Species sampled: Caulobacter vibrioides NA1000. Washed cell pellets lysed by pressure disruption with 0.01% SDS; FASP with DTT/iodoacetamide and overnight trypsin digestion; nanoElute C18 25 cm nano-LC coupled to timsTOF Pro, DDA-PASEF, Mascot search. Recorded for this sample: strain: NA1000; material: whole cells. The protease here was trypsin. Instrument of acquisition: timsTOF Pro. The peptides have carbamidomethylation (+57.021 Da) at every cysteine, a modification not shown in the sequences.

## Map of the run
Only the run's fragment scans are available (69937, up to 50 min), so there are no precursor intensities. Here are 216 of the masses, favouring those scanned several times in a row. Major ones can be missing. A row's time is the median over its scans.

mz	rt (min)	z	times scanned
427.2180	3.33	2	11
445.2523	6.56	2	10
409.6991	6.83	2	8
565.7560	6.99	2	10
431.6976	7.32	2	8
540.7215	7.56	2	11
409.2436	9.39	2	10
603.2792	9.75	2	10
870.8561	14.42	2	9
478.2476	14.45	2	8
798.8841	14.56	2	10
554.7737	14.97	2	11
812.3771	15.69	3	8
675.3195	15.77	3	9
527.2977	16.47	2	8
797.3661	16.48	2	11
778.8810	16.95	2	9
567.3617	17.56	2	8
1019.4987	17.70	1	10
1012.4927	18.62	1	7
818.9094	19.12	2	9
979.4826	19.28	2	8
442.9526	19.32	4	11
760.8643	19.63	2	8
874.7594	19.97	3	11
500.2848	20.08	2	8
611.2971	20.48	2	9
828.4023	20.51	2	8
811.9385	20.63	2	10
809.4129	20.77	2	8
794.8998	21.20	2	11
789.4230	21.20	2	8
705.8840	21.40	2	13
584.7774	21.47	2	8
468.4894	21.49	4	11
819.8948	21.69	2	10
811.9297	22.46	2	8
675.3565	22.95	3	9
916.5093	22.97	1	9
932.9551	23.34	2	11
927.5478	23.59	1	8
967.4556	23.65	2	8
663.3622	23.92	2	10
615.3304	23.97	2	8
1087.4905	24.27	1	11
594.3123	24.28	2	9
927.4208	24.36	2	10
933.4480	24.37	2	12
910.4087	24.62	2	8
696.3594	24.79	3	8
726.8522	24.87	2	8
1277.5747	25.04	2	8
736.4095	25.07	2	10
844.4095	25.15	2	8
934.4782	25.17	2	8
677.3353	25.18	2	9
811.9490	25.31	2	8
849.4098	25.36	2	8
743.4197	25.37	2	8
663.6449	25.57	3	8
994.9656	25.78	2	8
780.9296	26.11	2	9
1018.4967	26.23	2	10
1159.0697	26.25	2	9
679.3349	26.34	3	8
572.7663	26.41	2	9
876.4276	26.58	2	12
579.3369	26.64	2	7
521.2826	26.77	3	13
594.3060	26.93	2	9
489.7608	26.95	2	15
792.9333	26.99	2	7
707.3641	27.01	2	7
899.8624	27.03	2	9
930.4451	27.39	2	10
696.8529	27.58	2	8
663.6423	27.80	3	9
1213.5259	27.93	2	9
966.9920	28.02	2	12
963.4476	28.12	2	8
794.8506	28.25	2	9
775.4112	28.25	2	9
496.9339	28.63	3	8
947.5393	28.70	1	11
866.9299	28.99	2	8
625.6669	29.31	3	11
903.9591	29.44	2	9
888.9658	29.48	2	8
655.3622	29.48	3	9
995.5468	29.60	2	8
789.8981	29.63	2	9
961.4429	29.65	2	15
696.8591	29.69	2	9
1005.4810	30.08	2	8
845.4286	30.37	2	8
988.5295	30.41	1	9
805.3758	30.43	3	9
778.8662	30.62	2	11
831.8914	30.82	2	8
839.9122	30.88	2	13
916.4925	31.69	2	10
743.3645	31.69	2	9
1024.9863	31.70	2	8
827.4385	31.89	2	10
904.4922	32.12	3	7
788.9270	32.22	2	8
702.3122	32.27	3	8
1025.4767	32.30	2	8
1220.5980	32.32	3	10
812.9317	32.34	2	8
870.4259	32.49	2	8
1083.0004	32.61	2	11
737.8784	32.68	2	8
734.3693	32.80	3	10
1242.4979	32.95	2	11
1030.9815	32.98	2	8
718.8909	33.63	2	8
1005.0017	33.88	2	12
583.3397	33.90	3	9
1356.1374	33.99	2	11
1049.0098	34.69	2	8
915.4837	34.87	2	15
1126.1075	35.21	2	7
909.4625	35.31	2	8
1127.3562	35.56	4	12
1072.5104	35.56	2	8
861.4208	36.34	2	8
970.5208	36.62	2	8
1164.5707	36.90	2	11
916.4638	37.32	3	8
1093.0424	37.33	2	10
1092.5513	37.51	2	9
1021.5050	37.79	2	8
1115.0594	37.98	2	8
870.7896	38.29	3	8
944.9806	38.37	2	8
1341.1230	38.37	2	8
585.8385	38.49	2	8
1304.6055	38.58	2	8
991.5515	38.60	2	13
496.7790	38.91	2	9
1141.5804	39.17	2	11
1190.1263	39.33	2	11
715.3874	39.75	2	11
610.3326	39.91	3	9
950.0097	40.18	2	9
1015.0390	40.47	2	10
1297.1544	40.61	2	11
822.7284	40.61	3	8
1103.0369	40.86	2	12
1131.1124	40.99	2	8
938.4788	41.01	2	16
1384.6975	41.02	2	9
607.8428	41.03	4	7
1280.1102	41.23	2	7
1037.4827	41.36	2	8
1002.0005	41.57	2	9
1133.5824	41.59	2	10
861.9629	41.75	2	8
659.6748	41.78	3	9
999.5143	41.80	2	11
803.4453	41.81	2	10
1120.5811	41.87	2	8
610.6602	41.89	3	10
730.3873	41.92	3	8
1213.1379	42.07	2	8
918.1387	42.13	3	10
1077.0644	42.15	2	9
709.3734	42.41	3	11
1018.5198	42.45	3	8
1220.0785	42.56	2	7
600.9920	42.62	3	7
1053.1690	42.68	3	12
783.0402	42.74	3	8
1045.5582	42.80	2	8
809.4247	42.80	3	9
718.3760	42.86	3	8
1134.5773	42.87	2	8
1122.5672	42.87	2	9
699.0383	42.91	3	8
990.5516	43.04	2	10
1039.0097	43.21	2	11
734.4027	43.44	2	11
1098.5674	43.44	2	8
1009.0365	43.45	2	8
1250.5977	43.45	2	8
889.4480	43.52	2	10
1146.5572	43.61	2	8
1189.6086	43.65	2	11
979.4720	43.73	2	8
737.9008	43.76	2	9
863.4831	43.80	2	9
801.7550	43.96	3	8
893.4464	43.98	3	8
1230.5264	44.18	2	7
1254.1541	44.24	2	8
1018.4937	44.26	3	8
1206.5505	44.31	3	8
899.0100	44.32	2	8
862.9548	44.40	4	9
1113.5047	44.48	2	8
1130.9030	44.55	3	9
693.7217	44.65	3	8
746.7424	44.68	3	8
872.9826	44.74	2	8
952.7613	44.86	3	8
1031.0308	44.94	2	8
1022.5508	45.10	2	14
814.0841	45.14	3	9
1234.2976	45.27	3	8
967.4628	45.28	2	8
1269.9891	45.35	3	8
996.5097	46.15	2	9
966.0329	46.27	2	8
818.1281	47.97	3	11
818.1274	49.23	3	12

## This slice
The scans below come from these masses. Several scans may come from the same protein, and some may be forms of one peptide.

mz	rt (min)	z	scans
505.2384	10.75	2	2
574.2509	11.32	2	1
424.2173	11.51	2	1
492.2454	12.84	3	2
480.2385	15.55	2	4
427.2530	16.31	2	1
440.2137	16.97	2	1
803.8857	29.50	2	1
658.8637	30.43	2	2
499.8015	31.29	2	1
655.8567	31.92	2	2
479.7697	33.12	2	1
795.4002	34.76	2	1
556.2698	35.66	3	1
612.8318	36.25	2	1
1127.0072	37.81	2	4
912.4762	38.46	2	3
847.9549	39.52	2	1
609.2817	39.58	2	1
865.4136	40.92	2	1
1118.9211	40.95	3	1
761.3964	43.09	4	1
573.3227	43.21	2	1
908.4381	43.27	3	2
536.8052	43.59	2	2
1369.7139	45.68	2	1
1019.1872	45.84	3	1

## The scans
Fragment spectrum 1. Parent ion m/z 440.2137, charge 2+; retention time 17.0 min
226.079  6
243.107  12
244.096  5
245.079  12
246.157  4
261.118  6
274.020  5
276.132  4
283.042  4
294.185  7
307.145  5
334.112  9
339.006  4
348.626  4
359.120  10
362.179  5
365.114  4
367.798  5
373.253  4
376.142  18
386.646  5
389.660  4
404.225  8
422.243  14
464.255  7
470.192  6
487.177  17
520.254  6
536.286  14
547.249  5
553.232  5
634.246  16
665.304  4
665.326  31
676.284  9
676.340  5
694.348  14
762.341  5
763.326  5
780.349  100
Assigned peaks: 294.185 = y2; 422.243 = y3; 536.286 = y4; 665.326 = y5; 780.349 = y6; 762.341 = y6-18; 763.326 = y6-17; 244.096 = int(EN); 245.079 = int(DE); 359.120 = int(DEN)
Peptide call: VDENQFK, 0.99

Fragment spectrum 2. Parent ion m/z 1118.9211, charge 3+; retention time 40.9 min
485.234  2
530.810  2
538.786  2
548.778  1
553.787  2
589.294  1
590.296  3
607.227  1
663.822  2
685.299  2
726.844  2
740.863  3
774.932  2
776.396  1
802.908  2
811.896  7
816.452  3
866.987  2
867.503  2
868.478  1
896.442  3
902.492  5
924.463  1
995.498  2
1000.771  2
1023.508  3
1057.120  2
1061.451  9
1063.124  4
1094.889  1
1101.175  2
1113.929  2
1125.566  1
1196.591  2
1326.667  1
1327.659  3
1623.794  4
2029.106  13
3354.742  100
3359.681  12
Assigned peaks: 816.452 = y8; 866.987 = y17^2; 902.492 = y18^2; 2029.106 = y21; 924.463 = b9; 1023.508 = b10; 1326.667 = b13; 663.822 = b13^2; 740.863 = b15^2; 776.396 = b16^2; 811.896 = b17^2; 553.787 = b11-18^2; 589.294 = b12-18^2; 802.908 = b17-18^2; 3354.742 = parent
Peptide call: VGRQPEDAAVTAMPGAAPAPVDPVLQAEGVATLR, 0.60

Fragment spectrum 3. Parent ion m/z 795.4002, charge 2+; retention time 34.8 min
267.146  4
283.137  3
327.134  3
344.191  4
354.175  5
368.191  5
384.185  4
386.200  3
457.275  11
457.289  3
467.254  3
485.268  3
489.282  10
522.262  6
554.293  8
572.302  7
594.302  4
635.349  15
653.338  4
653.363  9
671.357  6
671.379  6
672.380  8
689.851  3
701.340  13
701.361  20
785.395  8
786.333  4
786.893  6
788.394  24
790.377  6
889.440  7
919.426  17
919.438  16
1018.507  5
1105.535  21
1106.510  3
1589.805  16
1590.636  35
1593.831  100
Assigned peaks: 489.282 = y5; 701.361 = y7; 788.394 = y8; 919.426 = y9; 1018.507 = y10; 1105.535 = y11; 653.338 = y13^2; 485.268 = b5; 572.302 = b6; 671.379 = b7; 889.440 = b9; 701.340 = y14-18^2; 267.146 = b3-18; 354.175 = b4-18; 467.254 = b5-18; 554.293 = b6-18; 653.363 = b7-18; 785.395 = b8-17; 786.893 = parent-17^2; 1589.805 = parent
Peptide call: AVNSLSVMSPDGGLSR, 0.90

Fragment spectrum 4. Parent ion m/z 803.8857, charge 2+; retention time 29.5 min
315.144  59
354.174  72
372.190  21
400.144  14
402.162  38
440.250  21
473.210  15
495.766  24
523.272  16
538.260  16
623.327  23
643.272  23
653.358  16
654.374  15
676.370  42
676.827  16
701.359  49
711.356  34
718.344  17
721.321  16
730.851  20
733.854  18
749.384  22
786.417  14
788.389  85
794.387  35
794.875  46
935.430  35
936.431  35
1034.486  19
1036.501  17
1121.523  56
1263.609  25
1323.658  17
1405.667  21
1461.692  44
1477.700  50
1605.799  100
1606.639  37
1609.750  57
Assigned peaks: 701.359 = y7; 788.389 = y8; 935.430 = y9; 1034.486 = y10; 1121.523 = y11; 718.344 = y14^2; 372.190 = b4; 354.174 = b4-18; 653.358 = b7-18; 794.387 = parent-18^2; 794.875 = parent-17^2; 1605.799 = parent; 936.431 = y9+i
Peptide call: AVNSLSVM[Oxidation]SPDGGLSR as its M+1 isotope, 0.85

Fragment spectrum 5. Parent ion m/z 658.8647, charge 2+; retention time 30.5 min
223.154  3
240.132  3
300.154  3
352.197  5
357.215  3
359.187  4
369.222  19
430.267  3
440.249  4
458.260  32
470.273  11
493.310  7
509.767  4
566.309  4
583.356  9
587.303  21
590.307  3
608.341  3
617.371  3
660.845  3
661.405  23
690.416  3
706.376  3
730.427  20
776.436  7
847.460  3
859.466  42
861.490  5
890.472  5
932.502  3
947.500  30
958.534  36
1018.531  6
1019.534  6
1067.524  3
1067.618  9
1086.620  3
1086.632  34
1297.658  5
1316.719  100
Assigned peaks: 369.222 = y3; 470.273 = y4; 583.356 = y5; 730.427 = y6; 859.466 = y7; 958.534 = y8; 1086.632 = y9; 608.341 = y10^2; 359.187 = b3; 458.260 = b4; 587.303 = b5; 847.460 = b7; 352.197 = y3-17; 440.249 = b4-18; 430.267 = a4; 1316.719 = parent; 357.215 = int(EKV)
Peptide call: TEKVEFLTPPR, 0.99

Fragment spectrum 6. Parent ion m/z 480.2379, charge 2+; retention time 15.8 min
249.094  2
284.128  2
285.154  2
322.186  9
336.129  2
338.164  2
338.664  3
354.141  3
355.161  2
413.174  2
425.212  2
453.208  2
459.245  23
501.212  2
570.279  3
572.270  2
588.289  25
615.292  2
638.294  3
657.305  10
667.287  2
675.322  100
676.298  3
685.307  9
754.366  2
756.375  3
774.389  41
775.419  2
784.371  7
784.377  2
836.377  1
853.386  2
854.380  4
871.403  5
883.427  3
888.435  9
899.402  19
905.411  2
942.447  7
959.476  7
Assigned peaks: 322.186 = y2; 459.245 = y3; 588.289 = y4; 675.322 = y5; 338.164 = y5^2; 774.389 = y6; 888.435 = y7; 285.154 = b3; 638.294 = b6; 570.279 = y4-18; 657.305 = y5-18; 756.375 = y6-18; 871.403 = y7-17; 355.161 = b4-17; 959.476 = parent; 336.129 = int(SEH-18); 354.141 = int(SEH); 453.208 = int(VSEH); 501.212 = int(SEHF)
Peptide call: ANVSEHFR, 0.99

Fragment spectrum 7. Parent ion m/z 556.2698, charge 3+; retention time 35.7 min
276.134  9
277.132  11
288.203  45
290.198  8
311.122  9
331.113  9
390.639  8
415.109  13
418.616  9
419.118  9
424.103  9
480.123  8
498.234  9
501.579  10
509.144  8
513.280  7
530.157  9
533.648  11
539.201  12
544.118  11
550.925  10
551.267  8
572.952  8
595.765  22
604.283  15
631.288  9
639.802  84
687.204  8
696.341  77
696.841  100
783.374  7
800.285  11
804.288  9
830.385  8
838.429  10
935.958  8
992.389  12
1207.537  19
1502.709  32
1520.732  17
Assigned peaks: 288.203 = y2; 1207.537 = y9; 604.283 = y9^2; 639.802 = y10^2; 696.341 = y11^2; 276.134 = b2; 595.765 = y9-17^2; 631.288 = y10-17^2; 1502.709 = y12-17; 696.841 = y11^2+i
Peptide call: FQIAPCFRDEDLR, 0.80

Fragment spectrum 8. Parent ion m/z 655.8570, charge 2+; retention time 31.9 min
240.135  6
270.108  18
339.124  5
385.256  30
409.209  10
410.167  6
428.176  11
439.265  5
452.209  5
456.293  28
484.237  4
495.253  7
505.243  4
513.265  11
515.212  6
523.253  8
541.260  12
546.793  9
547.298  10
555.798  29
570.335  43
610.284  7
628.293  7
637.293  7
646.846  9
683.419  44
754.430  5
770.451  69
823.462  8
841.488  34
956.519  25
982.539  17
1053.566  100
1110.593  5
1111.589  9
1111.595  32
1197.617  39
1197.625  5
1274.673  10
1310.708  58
Assigned peaks: 385.256 = y3; 456.293 = y4; 570.335 = y5; 683.419 = y6; 770.451 = y7; 841.488 = y8; 956.519 = y9; 1053.566 = y10; 1110.593 = y11; 555.798 = y11^2; 1197.625 = y12; 541.260 = b6; 628.293 = b7; 439.265 = y4-17; 546.793 = y11-18^2; 240.135 = b3-18; 452.209 = b5-18; 523.253 = b6-18; 610.284 = b7-18; 513.265 = a6; 646.846 = parent-18^2; 1310.708 = parent; 270.108 = int(GPD); 484.237 = int(PDASL); 547.298 = y11-18^2+i
Peptide call: LSGPDASLNAPLR, 0.99

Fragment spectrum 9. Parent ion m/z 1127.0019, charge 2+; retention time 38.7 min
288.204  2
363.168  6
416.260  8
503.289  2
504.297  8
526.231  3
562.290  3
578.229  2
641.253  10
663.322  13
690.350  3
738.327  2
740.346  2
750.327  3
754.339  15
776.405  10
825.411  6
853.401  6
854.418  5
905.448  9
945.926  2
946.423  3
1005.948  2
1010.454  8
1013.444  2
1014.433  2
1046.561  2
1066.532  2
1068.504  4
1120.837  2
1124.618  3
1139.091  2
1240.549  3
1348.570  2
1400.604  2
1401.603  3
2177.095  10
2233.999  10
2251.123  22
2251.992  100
Assigned peaks: 288.204 = y2; 416.260 = y4; 503.289 = y5; 663.322 = y6; 776.405 = y7; 905.448 = y8; 1068.504 = y9; 1240.549 = y11; 1400.604 = y12; 750.327 = y13^2; 945.926 = y16^2; 363.168 = b3; 526.231 = b4; 641.253 = b5; 754.339 = b6; 853.401 = b7; 1013.444 = b8; 1348.570 = b11; 825.411 = a7; 946.423 = y16^2+i; 1401.603 = y12+i
Peptide call: AYQYDIVCN[Deamidated]GYELCSGAIR, 0.95

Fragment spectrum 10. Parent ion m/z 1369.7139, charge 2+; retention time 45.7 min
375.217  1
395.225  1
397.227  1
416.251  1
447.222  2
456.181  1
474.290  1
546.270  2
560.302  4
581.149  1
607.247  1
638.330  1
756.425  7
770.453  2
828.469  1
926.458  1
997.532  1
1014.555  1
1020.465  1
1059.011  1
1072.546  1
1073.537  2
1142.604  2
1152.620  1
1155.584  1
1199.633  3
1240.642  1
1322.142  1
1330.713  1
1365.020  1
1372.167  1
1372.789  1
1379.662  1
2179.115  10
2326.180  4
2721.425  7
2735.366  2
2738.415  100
Assigned peaks: 474.290 = y4; 756.425 = y7; 1072.546 = y10; 2179.115 = y20; 2326.180 = y21; 560.302 = b5; 770.453 = b7; 395.225 = b4-18; 2738.415 = parent
Peptide call: EVIAFPLNQQGQDLLMNAPANVLDK, 0.90

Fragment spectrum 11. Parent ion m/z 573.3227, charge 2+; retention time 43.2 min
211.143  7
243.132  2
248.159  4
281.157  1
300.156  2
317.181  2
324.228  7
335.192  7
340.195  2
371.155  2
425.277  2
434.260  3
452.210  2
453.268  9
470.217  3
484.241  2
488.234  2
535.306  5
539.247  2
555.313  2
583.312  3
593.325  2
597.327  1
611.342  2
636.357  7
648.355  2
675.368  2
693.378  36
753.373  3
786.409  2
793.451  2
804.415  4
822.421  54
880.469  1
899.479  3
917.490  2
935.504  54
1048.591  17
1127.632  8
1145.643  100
Assigned peaks: 248.159 = y2; 335.192 = y3; 434.260 = y4; 535.306 = y5; 636.357 = y6; 693.378 = y7; 822.421 = y8; 935.504 = y9; 1048.591 = y10; 211.143 = b2; 324.228 = b3; 453.268 = b4; 611.342 = b6; 317.181 = y3-18; 675.368 = y7-18; 804.415 = y8-18; 917.490 = y9-18; 593.325 = b6-18; 793.451 = b8-18; 880.469 = b9-18; 425.277 = a4; 1145.643 = parent; 243.132 = int(IE); 300.156 = int(IEG)
Peptide call: PLIEGTTVSTK, 0.99

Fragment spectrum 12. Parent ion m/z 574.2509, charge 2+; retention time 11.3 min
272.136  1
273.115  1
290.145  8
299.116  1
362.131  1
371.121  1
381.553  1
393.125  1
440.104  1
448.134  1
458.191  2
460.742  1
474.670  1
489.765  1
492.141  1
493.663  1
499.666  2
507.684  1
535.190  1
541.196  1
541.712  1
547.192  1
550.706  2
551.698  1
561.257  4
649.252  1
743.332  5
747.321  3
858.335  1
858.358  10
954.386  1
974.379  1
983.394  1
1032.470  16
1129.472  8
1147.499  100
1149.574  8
Assigned peaks: 290.145 = y2; 561.257 = y5; 747.321 = y7; 1032.470 = y9; 458.191 = b4; 743.332 = b7; 858.358 = b8; 272.136 = y2-18; 273.115 = y2-17; 1147.499 = parent
Peptide call: DERGEGVDDR, 0.99

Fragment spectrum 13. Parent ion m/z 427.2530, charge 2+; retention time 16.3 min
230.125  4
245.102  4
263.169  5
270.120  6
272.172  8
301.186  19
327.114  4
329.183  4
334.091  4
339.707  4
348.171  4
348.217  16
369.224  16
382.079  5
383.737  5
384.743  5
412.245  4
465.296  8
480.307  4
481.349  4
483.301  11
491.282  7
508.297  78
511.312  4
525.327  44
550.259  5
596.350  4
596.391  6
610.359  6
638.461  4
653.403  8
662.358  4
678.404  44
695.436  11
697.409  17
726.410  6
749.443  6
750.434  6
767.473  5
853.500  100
Assigned peaks: 272.172 = y2; 525.327 = y4; 263.169 = y4^2; 695.436 = y6; 348.217 = y6^2; 383.737 = y7^2; 329.183 = b4; 508.297 = y4-17; 678.404 = y6-17; 339.707 = y6-17^2; 749.443 = y7-17; 662.358 = b7-17; 301.186 = a4; 853.500 = parent
Peptide call: SAGLPRPR, 0.98

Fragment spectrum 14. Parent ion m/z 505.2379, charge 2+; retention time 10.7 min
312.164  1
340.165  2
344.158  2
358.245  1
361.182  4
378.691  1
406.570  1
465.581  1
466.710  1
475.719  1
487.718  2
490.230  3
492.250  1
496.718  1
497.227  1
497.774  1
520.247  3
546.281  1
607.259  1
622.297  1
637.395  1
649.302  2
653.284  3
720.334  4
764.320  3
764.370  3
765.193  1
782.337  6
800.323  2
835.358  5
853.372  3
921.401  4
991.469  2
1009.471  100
Assigned peaks: 361.182 = y3; 490.230 = y4; 653.284 = y5; 782.337 = y6; 520.247 = b4; 649.302 = b5; 720.334 = b6; 835.358 = b7; 344.158 = y3-17; 764.320 = y6-18; 921.401 = y7-17; 340.165 = b3-17; 496.718 = parent-17^2; 1009.471 = parent
Peptide call: AREYEADR, 0.99

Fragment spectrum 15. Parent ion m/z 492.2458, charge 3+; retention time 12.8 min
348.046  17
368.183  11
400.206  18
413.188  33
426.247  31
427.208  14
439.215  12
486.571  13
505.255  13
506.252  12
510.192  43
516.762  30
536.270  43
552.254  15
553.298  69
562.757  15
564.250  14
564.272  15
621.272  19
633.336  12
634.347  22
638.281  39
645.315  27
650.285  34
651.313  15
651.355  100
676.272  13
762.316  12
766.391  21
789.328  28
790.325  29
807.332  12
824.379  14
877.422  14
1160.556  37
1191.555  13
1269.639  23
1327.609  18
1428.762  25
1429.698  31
Assigned peaks: 426.247 = y4; 651.355 = y6; 766.391 = y7; 1160.556 = y10; 824.379 = b6; 1191.555 = b10; 634.347 = y6-17; 877.422 = y8-17; 439.215 = y8-17^2; 427.208 = b3-17; 564.250 = b4-17; 807.332 = b6-17; 552.254 = b9-17^2; 486.571 = parent-17^3; 505.255 = int(PQAAH)
Peptide call: WKEHQDPQAAHK, 0.90

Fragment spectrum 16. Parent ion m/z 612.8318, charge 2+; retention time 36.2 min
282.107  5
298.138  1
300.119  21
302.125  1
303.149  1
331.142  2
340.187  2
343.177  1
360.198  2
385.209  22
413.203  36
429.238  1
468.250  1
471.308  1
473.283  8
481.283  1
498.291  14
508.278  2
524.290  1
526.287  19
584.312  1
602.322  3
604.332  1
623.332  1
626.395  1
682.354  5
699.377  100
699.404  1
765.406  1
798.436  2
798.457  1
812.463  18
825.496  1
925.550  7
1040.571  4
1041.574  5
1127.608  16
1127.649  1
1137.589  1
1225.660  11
Assigned peaks: 360.198 = y3; 473.283 = y4; 602.322 = y5; 699.377 = y6; 812.463 = y7; 925.550 = y8; 1040.571 = y9; 1127.608 = y10; 300.119 = b3; 413.203 = b4; 526.287 = b5; 623.332 = b6; 343.177 = y3-17; 584.312 = y5-18; 682.354 = y6-17; 282.107 = b3-18; 508.278 = b5-18; 385.209 = a4; 498.291 = a5; 340.187 = int(LPE); 1041.574 = y9+i
Peptide call: PSDLLPELQGR, 0.99

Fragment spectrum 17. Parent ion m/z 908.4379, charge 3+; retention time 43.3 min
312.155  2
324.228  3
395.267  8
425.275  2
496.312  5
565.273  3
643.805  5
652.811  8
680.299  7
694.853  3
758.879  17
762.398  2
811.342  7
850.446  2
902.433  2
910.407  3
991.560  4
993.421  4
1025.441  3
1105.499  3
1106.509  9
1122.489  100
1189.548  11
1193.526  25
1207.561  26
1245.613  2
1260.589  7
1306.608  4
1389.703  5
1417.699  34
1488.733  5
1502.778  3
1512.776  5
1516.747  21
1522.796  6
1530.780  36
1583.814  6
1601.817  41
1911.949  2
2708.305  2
Assigned peaks: 565.273 = y4; 680.299 = y5; 811.342 = y6; 910.407 = y7; 1025.441 = y8; 1122.489 = y9; 1193.526 = y10; 1306.608 = y11; 1516.747 = y13; 758.879 = y13^2; 993.421 = b9; 1106.509 = b10; 1207.561 = b11; 652.811 = b12^2; 1417.699 = b13; 1530.780 = b14; 1601.817 = b15; 1189.548 = b11-18; 643.805 = b12-18^2; 1512.776 = b14-18; 1583.814 = b15-18; 1389.703 = a13; 1502.778 = a14; 902.433 = parent-18^3; 312.155 = int(PDV); 324.228 = int(PLL); 395.267 = int(PLLA); 425.275 = int(LTPL)
Peptide call: AYAEGDRETLTPLLAPDVMDNFER, 0.99

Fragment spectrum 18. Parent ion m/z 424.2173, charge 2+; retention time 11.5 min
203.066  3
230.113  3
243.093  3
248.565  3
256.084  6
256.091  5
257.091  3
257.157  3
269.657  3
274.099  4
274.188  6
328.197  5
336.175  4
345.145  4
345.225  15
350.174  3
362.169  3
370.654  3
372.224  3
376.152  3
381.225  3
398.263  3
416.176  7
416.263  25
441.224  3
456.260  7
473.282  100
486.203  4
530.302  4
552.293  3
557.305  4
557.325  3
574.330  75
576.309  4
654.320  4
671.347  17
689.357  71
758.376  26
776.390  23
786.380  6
Assigned peaks: 274.188 = y2; 345.225 = y3; 416.263 = y4; 473.282 = y5; 574.330 = y6; 689.357 = y7; 776.390 = y8; 328.197 = y3-17; 456.260 = y5-17; 557.305 = y6-17; 671.347 = y7-18; 336.175 = y7-18^2; 758.376 = y8-18; 256.091 = b3-18; 203.066 = int(SD); 230.113 = int(TGA)
Peptide call: ASDTGAAVR, 0.99

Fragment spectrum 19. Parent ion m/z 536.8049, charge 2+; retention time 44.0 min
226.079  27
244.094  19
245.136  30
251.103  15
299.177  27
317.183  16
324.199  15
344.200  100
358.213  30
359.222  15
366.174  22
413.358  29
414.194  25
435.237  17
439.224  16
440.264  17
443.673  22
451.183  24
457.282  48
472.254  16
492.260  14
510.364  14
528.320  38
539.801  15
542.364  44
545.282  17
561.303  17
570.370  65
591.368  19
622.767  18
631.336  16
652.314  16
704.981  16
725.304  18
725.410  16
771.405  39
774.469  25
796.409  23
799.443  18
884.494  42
Assigned peaks: 317.183 = y3; 344.200 = b3; 457.282 = b4; 570.370 = b5; 884.494 = b8; 414.194 = y4-18
Peptide call: IVMLLADQVA, 0.98

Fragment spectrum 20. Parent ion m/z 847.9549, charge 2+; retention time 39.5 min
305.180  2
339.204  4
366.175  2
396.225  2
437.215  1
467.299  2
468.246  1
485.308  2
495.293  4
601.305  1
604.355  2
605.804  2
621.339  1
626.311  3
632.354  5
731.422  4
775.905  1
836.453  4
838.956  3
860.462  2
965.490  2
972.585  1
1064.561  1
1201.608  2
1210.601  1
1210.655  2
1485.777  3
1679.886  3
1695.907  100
Assigned peaks: 485.308 = y5; 972.585 = y9; 1210.601 = b11; 605.804 = b11^2; 366.175 = b4-18; 437.215 = b5-18; 838.956 = parent-18^2
Peptide call: NPATAHMFIINPLAGK, 0.60

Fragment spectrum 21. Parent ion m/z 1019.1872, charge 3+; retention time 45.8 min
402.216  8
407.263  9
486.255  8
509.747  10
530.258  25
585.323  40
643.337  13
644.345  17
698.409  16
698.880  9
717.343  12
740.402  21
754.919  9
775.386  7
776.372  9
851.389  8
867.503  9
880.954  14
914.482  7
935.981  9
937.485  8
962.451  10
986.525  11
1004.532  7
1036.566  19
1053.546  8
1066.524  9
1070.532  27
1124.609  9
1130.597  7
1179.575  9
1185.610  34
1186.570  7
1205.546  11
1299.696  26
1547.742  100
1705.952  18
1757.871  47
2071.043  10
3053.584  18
Assigned peaks: 643.337 = y5; 509.747 = y8^2; 1547.742 = y13; 1757.871 = y15; 935.981 = y16^2; 2071.043 = y18; 1179.575 = y21^2; 486.255 = b5; 585.323 = b6; 698.409 = b7; 914.482 = b9; 1185.610 = b12; 407.263 = int(PLPV); 530.258 = int(PVFGE)
Peptide call: VSAVEVLSEAAELPLPVFGEPDYPEEIR, 0.90

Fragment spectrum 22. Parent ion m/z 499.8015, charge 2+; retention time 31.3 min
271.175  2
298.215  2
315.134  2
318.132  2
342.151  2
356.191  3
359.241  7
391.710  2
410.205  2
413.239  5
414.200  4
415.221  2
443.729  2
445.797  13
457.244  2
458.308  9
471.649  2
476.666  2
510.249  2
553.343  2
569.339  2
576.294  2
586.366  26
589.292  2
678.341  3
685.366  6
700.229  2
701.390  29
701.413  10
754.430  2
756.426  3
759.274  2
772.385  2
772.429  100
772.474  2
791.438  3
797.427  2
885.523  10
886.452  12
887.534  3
Assigned peaks: 359.241 = y3; 458.308 = y4; 586.366 = y5; 701.390 = y6; 772.429 = y7; 885.523 = y8; 298.215 = b3; 413.239 = b4; 271.175 = y2-17; 569.339 = y5-17; 754.430 = y7-18; 414.200 = int(ADQV)
Peptide call: LLADQVAIR, 0.99

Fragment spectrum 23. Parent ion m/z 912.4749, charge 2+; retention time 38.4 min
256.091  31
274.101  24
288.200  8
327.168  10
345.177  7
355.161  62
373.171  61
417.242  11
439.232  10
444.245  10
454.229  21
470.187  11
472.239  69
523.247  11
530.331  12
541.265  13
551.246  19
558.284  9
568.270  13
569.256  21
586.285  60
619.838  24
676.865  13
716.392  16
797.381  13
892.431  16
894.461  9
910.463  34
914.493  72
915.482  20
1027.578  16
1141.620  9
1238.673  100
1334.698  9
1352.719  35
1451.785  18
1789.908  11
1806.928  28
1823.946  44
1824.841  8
Assigned peaks: 288.200 = y2; 417.242 = y3; 530.331 = y4; 716.392 = y6; 914.493 = y8; 1027.578 = y9; 1141.620 = y10; 1238.673 = y11; 619.838 = y11^2; 1352.719 = y12; 676.865 = y12^2; 1451.785 = y13; 274.101 = b3; 373.171 = b4; 472.239 = b5; 586.285 = b6; 797.381 = b8; 910.463 = b9; 1334.698 = y12-18; 256.091 = b3-18; 355.161 = b4-18; 454.229 = b5-18; 568.270 = b6-18; 569.256 = b6-17; 345.177 = a4; 444.245 = a5; 558.284 = a6; 1823.946 = parent; 439.232 = int(NPNL)
Peptide call: DASVVNPNLPTGEIEIR, 0.99

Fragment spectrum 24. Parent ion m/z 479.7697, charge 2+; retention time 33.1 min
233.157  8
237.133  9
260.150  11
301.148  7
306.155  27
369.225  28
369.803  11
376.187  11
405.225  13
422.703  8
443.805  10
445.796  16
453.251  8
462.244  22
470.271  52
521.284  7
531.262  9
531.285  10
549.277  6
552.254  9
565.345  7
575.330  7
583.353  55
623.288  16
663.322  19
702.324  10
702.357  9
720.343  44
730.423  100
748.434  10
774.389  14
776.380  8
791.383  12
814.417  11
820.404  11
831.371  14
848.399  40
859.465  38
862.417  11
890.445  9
Against scan 5, this peptide measures about 358.19 Da lighter. The peaks in common include scan 5's y3, y4, y5, y6 and y7.
Assigned peaks: 369.225 = y3; 470.271 = y4; 583.353 = y5; 730.423 = y6; 859.465 = y7; 376.187 = b3; 565.345 = y5-18
Peptide call: VEFLTPPR, 0.99

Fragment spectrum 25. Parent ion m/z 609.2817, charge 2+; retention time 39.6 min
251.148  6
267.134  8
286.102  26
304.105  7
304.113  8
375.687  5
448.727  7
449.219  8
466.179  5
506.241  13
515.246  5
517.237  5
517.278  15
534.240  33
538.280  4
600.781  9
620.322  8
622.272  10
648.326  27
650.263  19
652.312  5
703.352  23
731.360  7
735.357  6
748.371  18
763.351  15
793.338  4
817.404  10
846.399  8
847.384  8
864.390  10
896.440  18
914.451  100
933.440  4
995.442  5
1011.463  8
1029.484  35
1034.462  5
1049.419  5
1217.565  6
Assigned peaks: 267.134 = y2; 517.278 = y4; 703.352 = y5; 817.404 = y6; 914.451 = y7; 1029.484 = y8; 515.246 = y8^2; 304.113 = b3; 896.440 = y7-18; 448.727 = y7-18^2; 449.219 = y7-17^2; 1011.463 = y8-18; 506.241 = y8-18^2; 286.102 = b3-18; 933.440 = b8-18; 1034.462 = b9-18; 600.781 = parent-17^2; 1217.565 = parent; 251.148 = int(HL); 538.280 = int(WHLT); 648.326 = int(PNWHL)
Peptide call: STDPNWHLTF, 0.99

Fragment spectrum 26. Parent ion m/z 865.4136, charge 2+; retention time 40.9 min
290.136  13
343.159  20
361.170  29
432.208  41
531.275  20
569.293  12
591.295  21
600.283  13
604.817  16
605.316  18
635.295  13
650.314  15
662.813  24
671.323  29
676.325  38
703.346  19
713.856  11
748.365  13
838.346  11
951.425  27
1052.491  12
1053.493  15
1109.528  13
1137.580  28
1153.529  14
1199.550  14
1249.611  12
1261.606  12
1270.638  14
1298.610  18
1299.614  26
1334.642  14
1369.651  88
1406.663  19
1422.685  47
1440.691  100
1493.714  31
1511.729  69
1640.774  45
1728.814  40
Assigned peaks: 290.136 = y3; 361.170 = y4; 432.208 = y5; 531.275 = y6; 713.856 = y13^2; 838.346 = b7; 951.425 = b8; 1052.491 = b9; 1199.550 = b10; 600.283 = b10^2; 1298.610 = b11; 1369.651 = b12; 1440.691 = b13; 1511.729 = b14; 1640.774 = b15; 343.159 = y4-18; 676.325 = b12-18^2; 1422.685 = b13-18; 1493.714 = b14-18; 1053.493 = b9+i; 1299.614 = b11+i
Peptide call: STDPNWHLTFVAAAEA, 0.99

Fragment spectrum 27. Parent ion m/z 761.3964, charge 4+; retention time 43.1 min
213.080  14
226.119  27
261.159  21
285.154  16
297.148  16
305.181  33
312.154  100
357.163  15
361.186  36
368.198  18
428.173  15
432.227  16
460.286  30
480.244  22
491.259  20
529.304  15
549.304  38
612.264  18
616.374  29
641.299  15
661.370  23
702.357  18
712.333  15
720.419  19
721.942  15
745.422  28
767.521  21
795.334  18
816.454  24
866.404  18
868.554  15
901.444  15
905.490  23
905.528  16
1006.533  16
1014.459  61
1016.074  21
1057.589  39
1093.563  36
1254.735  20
Assigned peaks: 460.286 = y4; 616.374 = y6; 745.422 = y7; 816.454 = y8; 1057.589 = y10; 529.304 = y10^2; 226.119 = b2; 612.264 = b6; 1014.459 = b10; 1006.533 = y21-17^2; 866.404 = b9-17; 312.154 = int(PVD); 480.244 = int(PAPVD)
Peptide call: QPEDAAVTAMPGAAPAPVDPVLQAEGVATLR, 0.90

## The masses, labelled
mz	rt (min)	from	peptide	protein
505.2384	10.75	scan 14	AREYEADR	htpX
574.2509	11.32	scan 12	DERGEGVDDR	Tim44-like domain protein (A0A0H3CE89)
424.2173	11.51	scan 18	ASDTGAAVR	aspS
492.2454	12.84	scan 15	WKEHQDPQAAHK	rpoH
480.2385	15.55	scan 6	ANVSEHFR	aspS
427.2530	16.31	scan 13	SAGLPRPR	htpX
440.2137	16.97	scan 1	VDENQFK	aspS
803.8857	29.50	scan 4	AVNSLSVM[Oxidation]SPDGGLSR as its M+1 isotope	rpoH
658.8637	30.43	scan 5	TEKVEFLTPPR	Tim44-like domain protein (A0A0H3CE89)
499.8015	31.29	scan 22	LLADQVAIR	aspS
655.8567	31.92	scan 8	LSGPDASLNAPLR	rpoH
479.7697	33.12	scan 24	VEFLTPPR	Tim44-like domain protein (A0A0H3CE89)
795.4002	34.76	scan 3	AVNSLSVMSPDGGLSR	rpoH
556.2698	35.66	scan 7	FQIAPCFRDEDLR (uncertain)	aspS, if the peptide is right
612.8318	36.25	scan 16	PSDLLPELQGR	hslU
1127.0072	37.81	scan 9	AYQYDIVCN[Deamidated]GYELCSGAIR	aspS
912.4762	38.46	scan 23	DASVVNPNLPTGEIEIR	aspS
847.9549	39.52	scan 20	NPATAHMFIINPLAGK (uncertain)	htpX, if the peptide is right
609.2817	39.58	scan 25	STDPNWHLTF	Tim44-like domain protein (A0A0H3CE89)
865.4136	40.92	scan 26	STDPNWHLTFVAAAEA	Tim44-like domain protein (A0A0H3CE89)
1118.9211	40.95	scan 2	VGRQPEDAAVTAMPGAAPAPVDPVLQAEGVATLR (uncertain)	Tim44-like domain protein (A0A0H3CE89), if the peptide is right
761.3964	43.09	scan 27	QPEDAAVTAMPGAAPAPVDPVLQAEGVATLR	Tim44-like domain protein (A0A0H3CE89)
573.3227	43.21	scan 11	PLIEGTTVSTK	hslU
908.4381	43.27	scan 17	AYAEGDRETLTPLLAPDVMDNFER	Tim44-like domain protein (A0A0H3CE89)
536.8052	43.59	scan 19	IVMLLADQVA	aspS
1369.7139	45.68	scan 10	EVIAFPLNQQGQDLLMNAPANVLDK	aspS
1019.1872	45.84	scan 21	VSAVEVLSEAAELPLPVFGEPDYPEEIR	aspS

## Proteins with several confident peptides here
- Scans 1, 6, 9, 10, 18, 19, 21, 22 and 23: 9 peptides of Aspartate--tRNA(Asp/Asn) ligase (aspS, Q9A734). These scans cover residues 14-22, 81-125, 317-324, 439-445, 491-509 and 558-594 of its 609 residues. Scan 7 may belong here too.
- Scans 3, 4, 8 and 15: 3 peptides of RNA polymerase sigma factor RpoH (rpoH, B8H3C3). These scans cover residues 2-17, 40-51 and 179-191 of its 295 residues.
- Scans 5, 12, 17, 24, 25, 26 and 27: 7 peptides of Tim44-like domain protein (CCNA_03857, A0A0H3CE89). These scans cover residues 34-64, 89-112, 123-133, 162-171 and 185-200 of its 200 residues. Scan 2 may belong here too.
- Scans 11 and 16: 2 peptides of ATP-dependent protease ATPase subunit HslU (hslU, B8GW06). These scans cover residues 270-280 and 302-312 of its 430 residues.
- Scans 13 and 14: 2 peptides of Protease HtpX homolog (htpX, B8H051). These scans cover residues 83-90 and 207-214 of its 316 residues. Scan 20 may belong here too.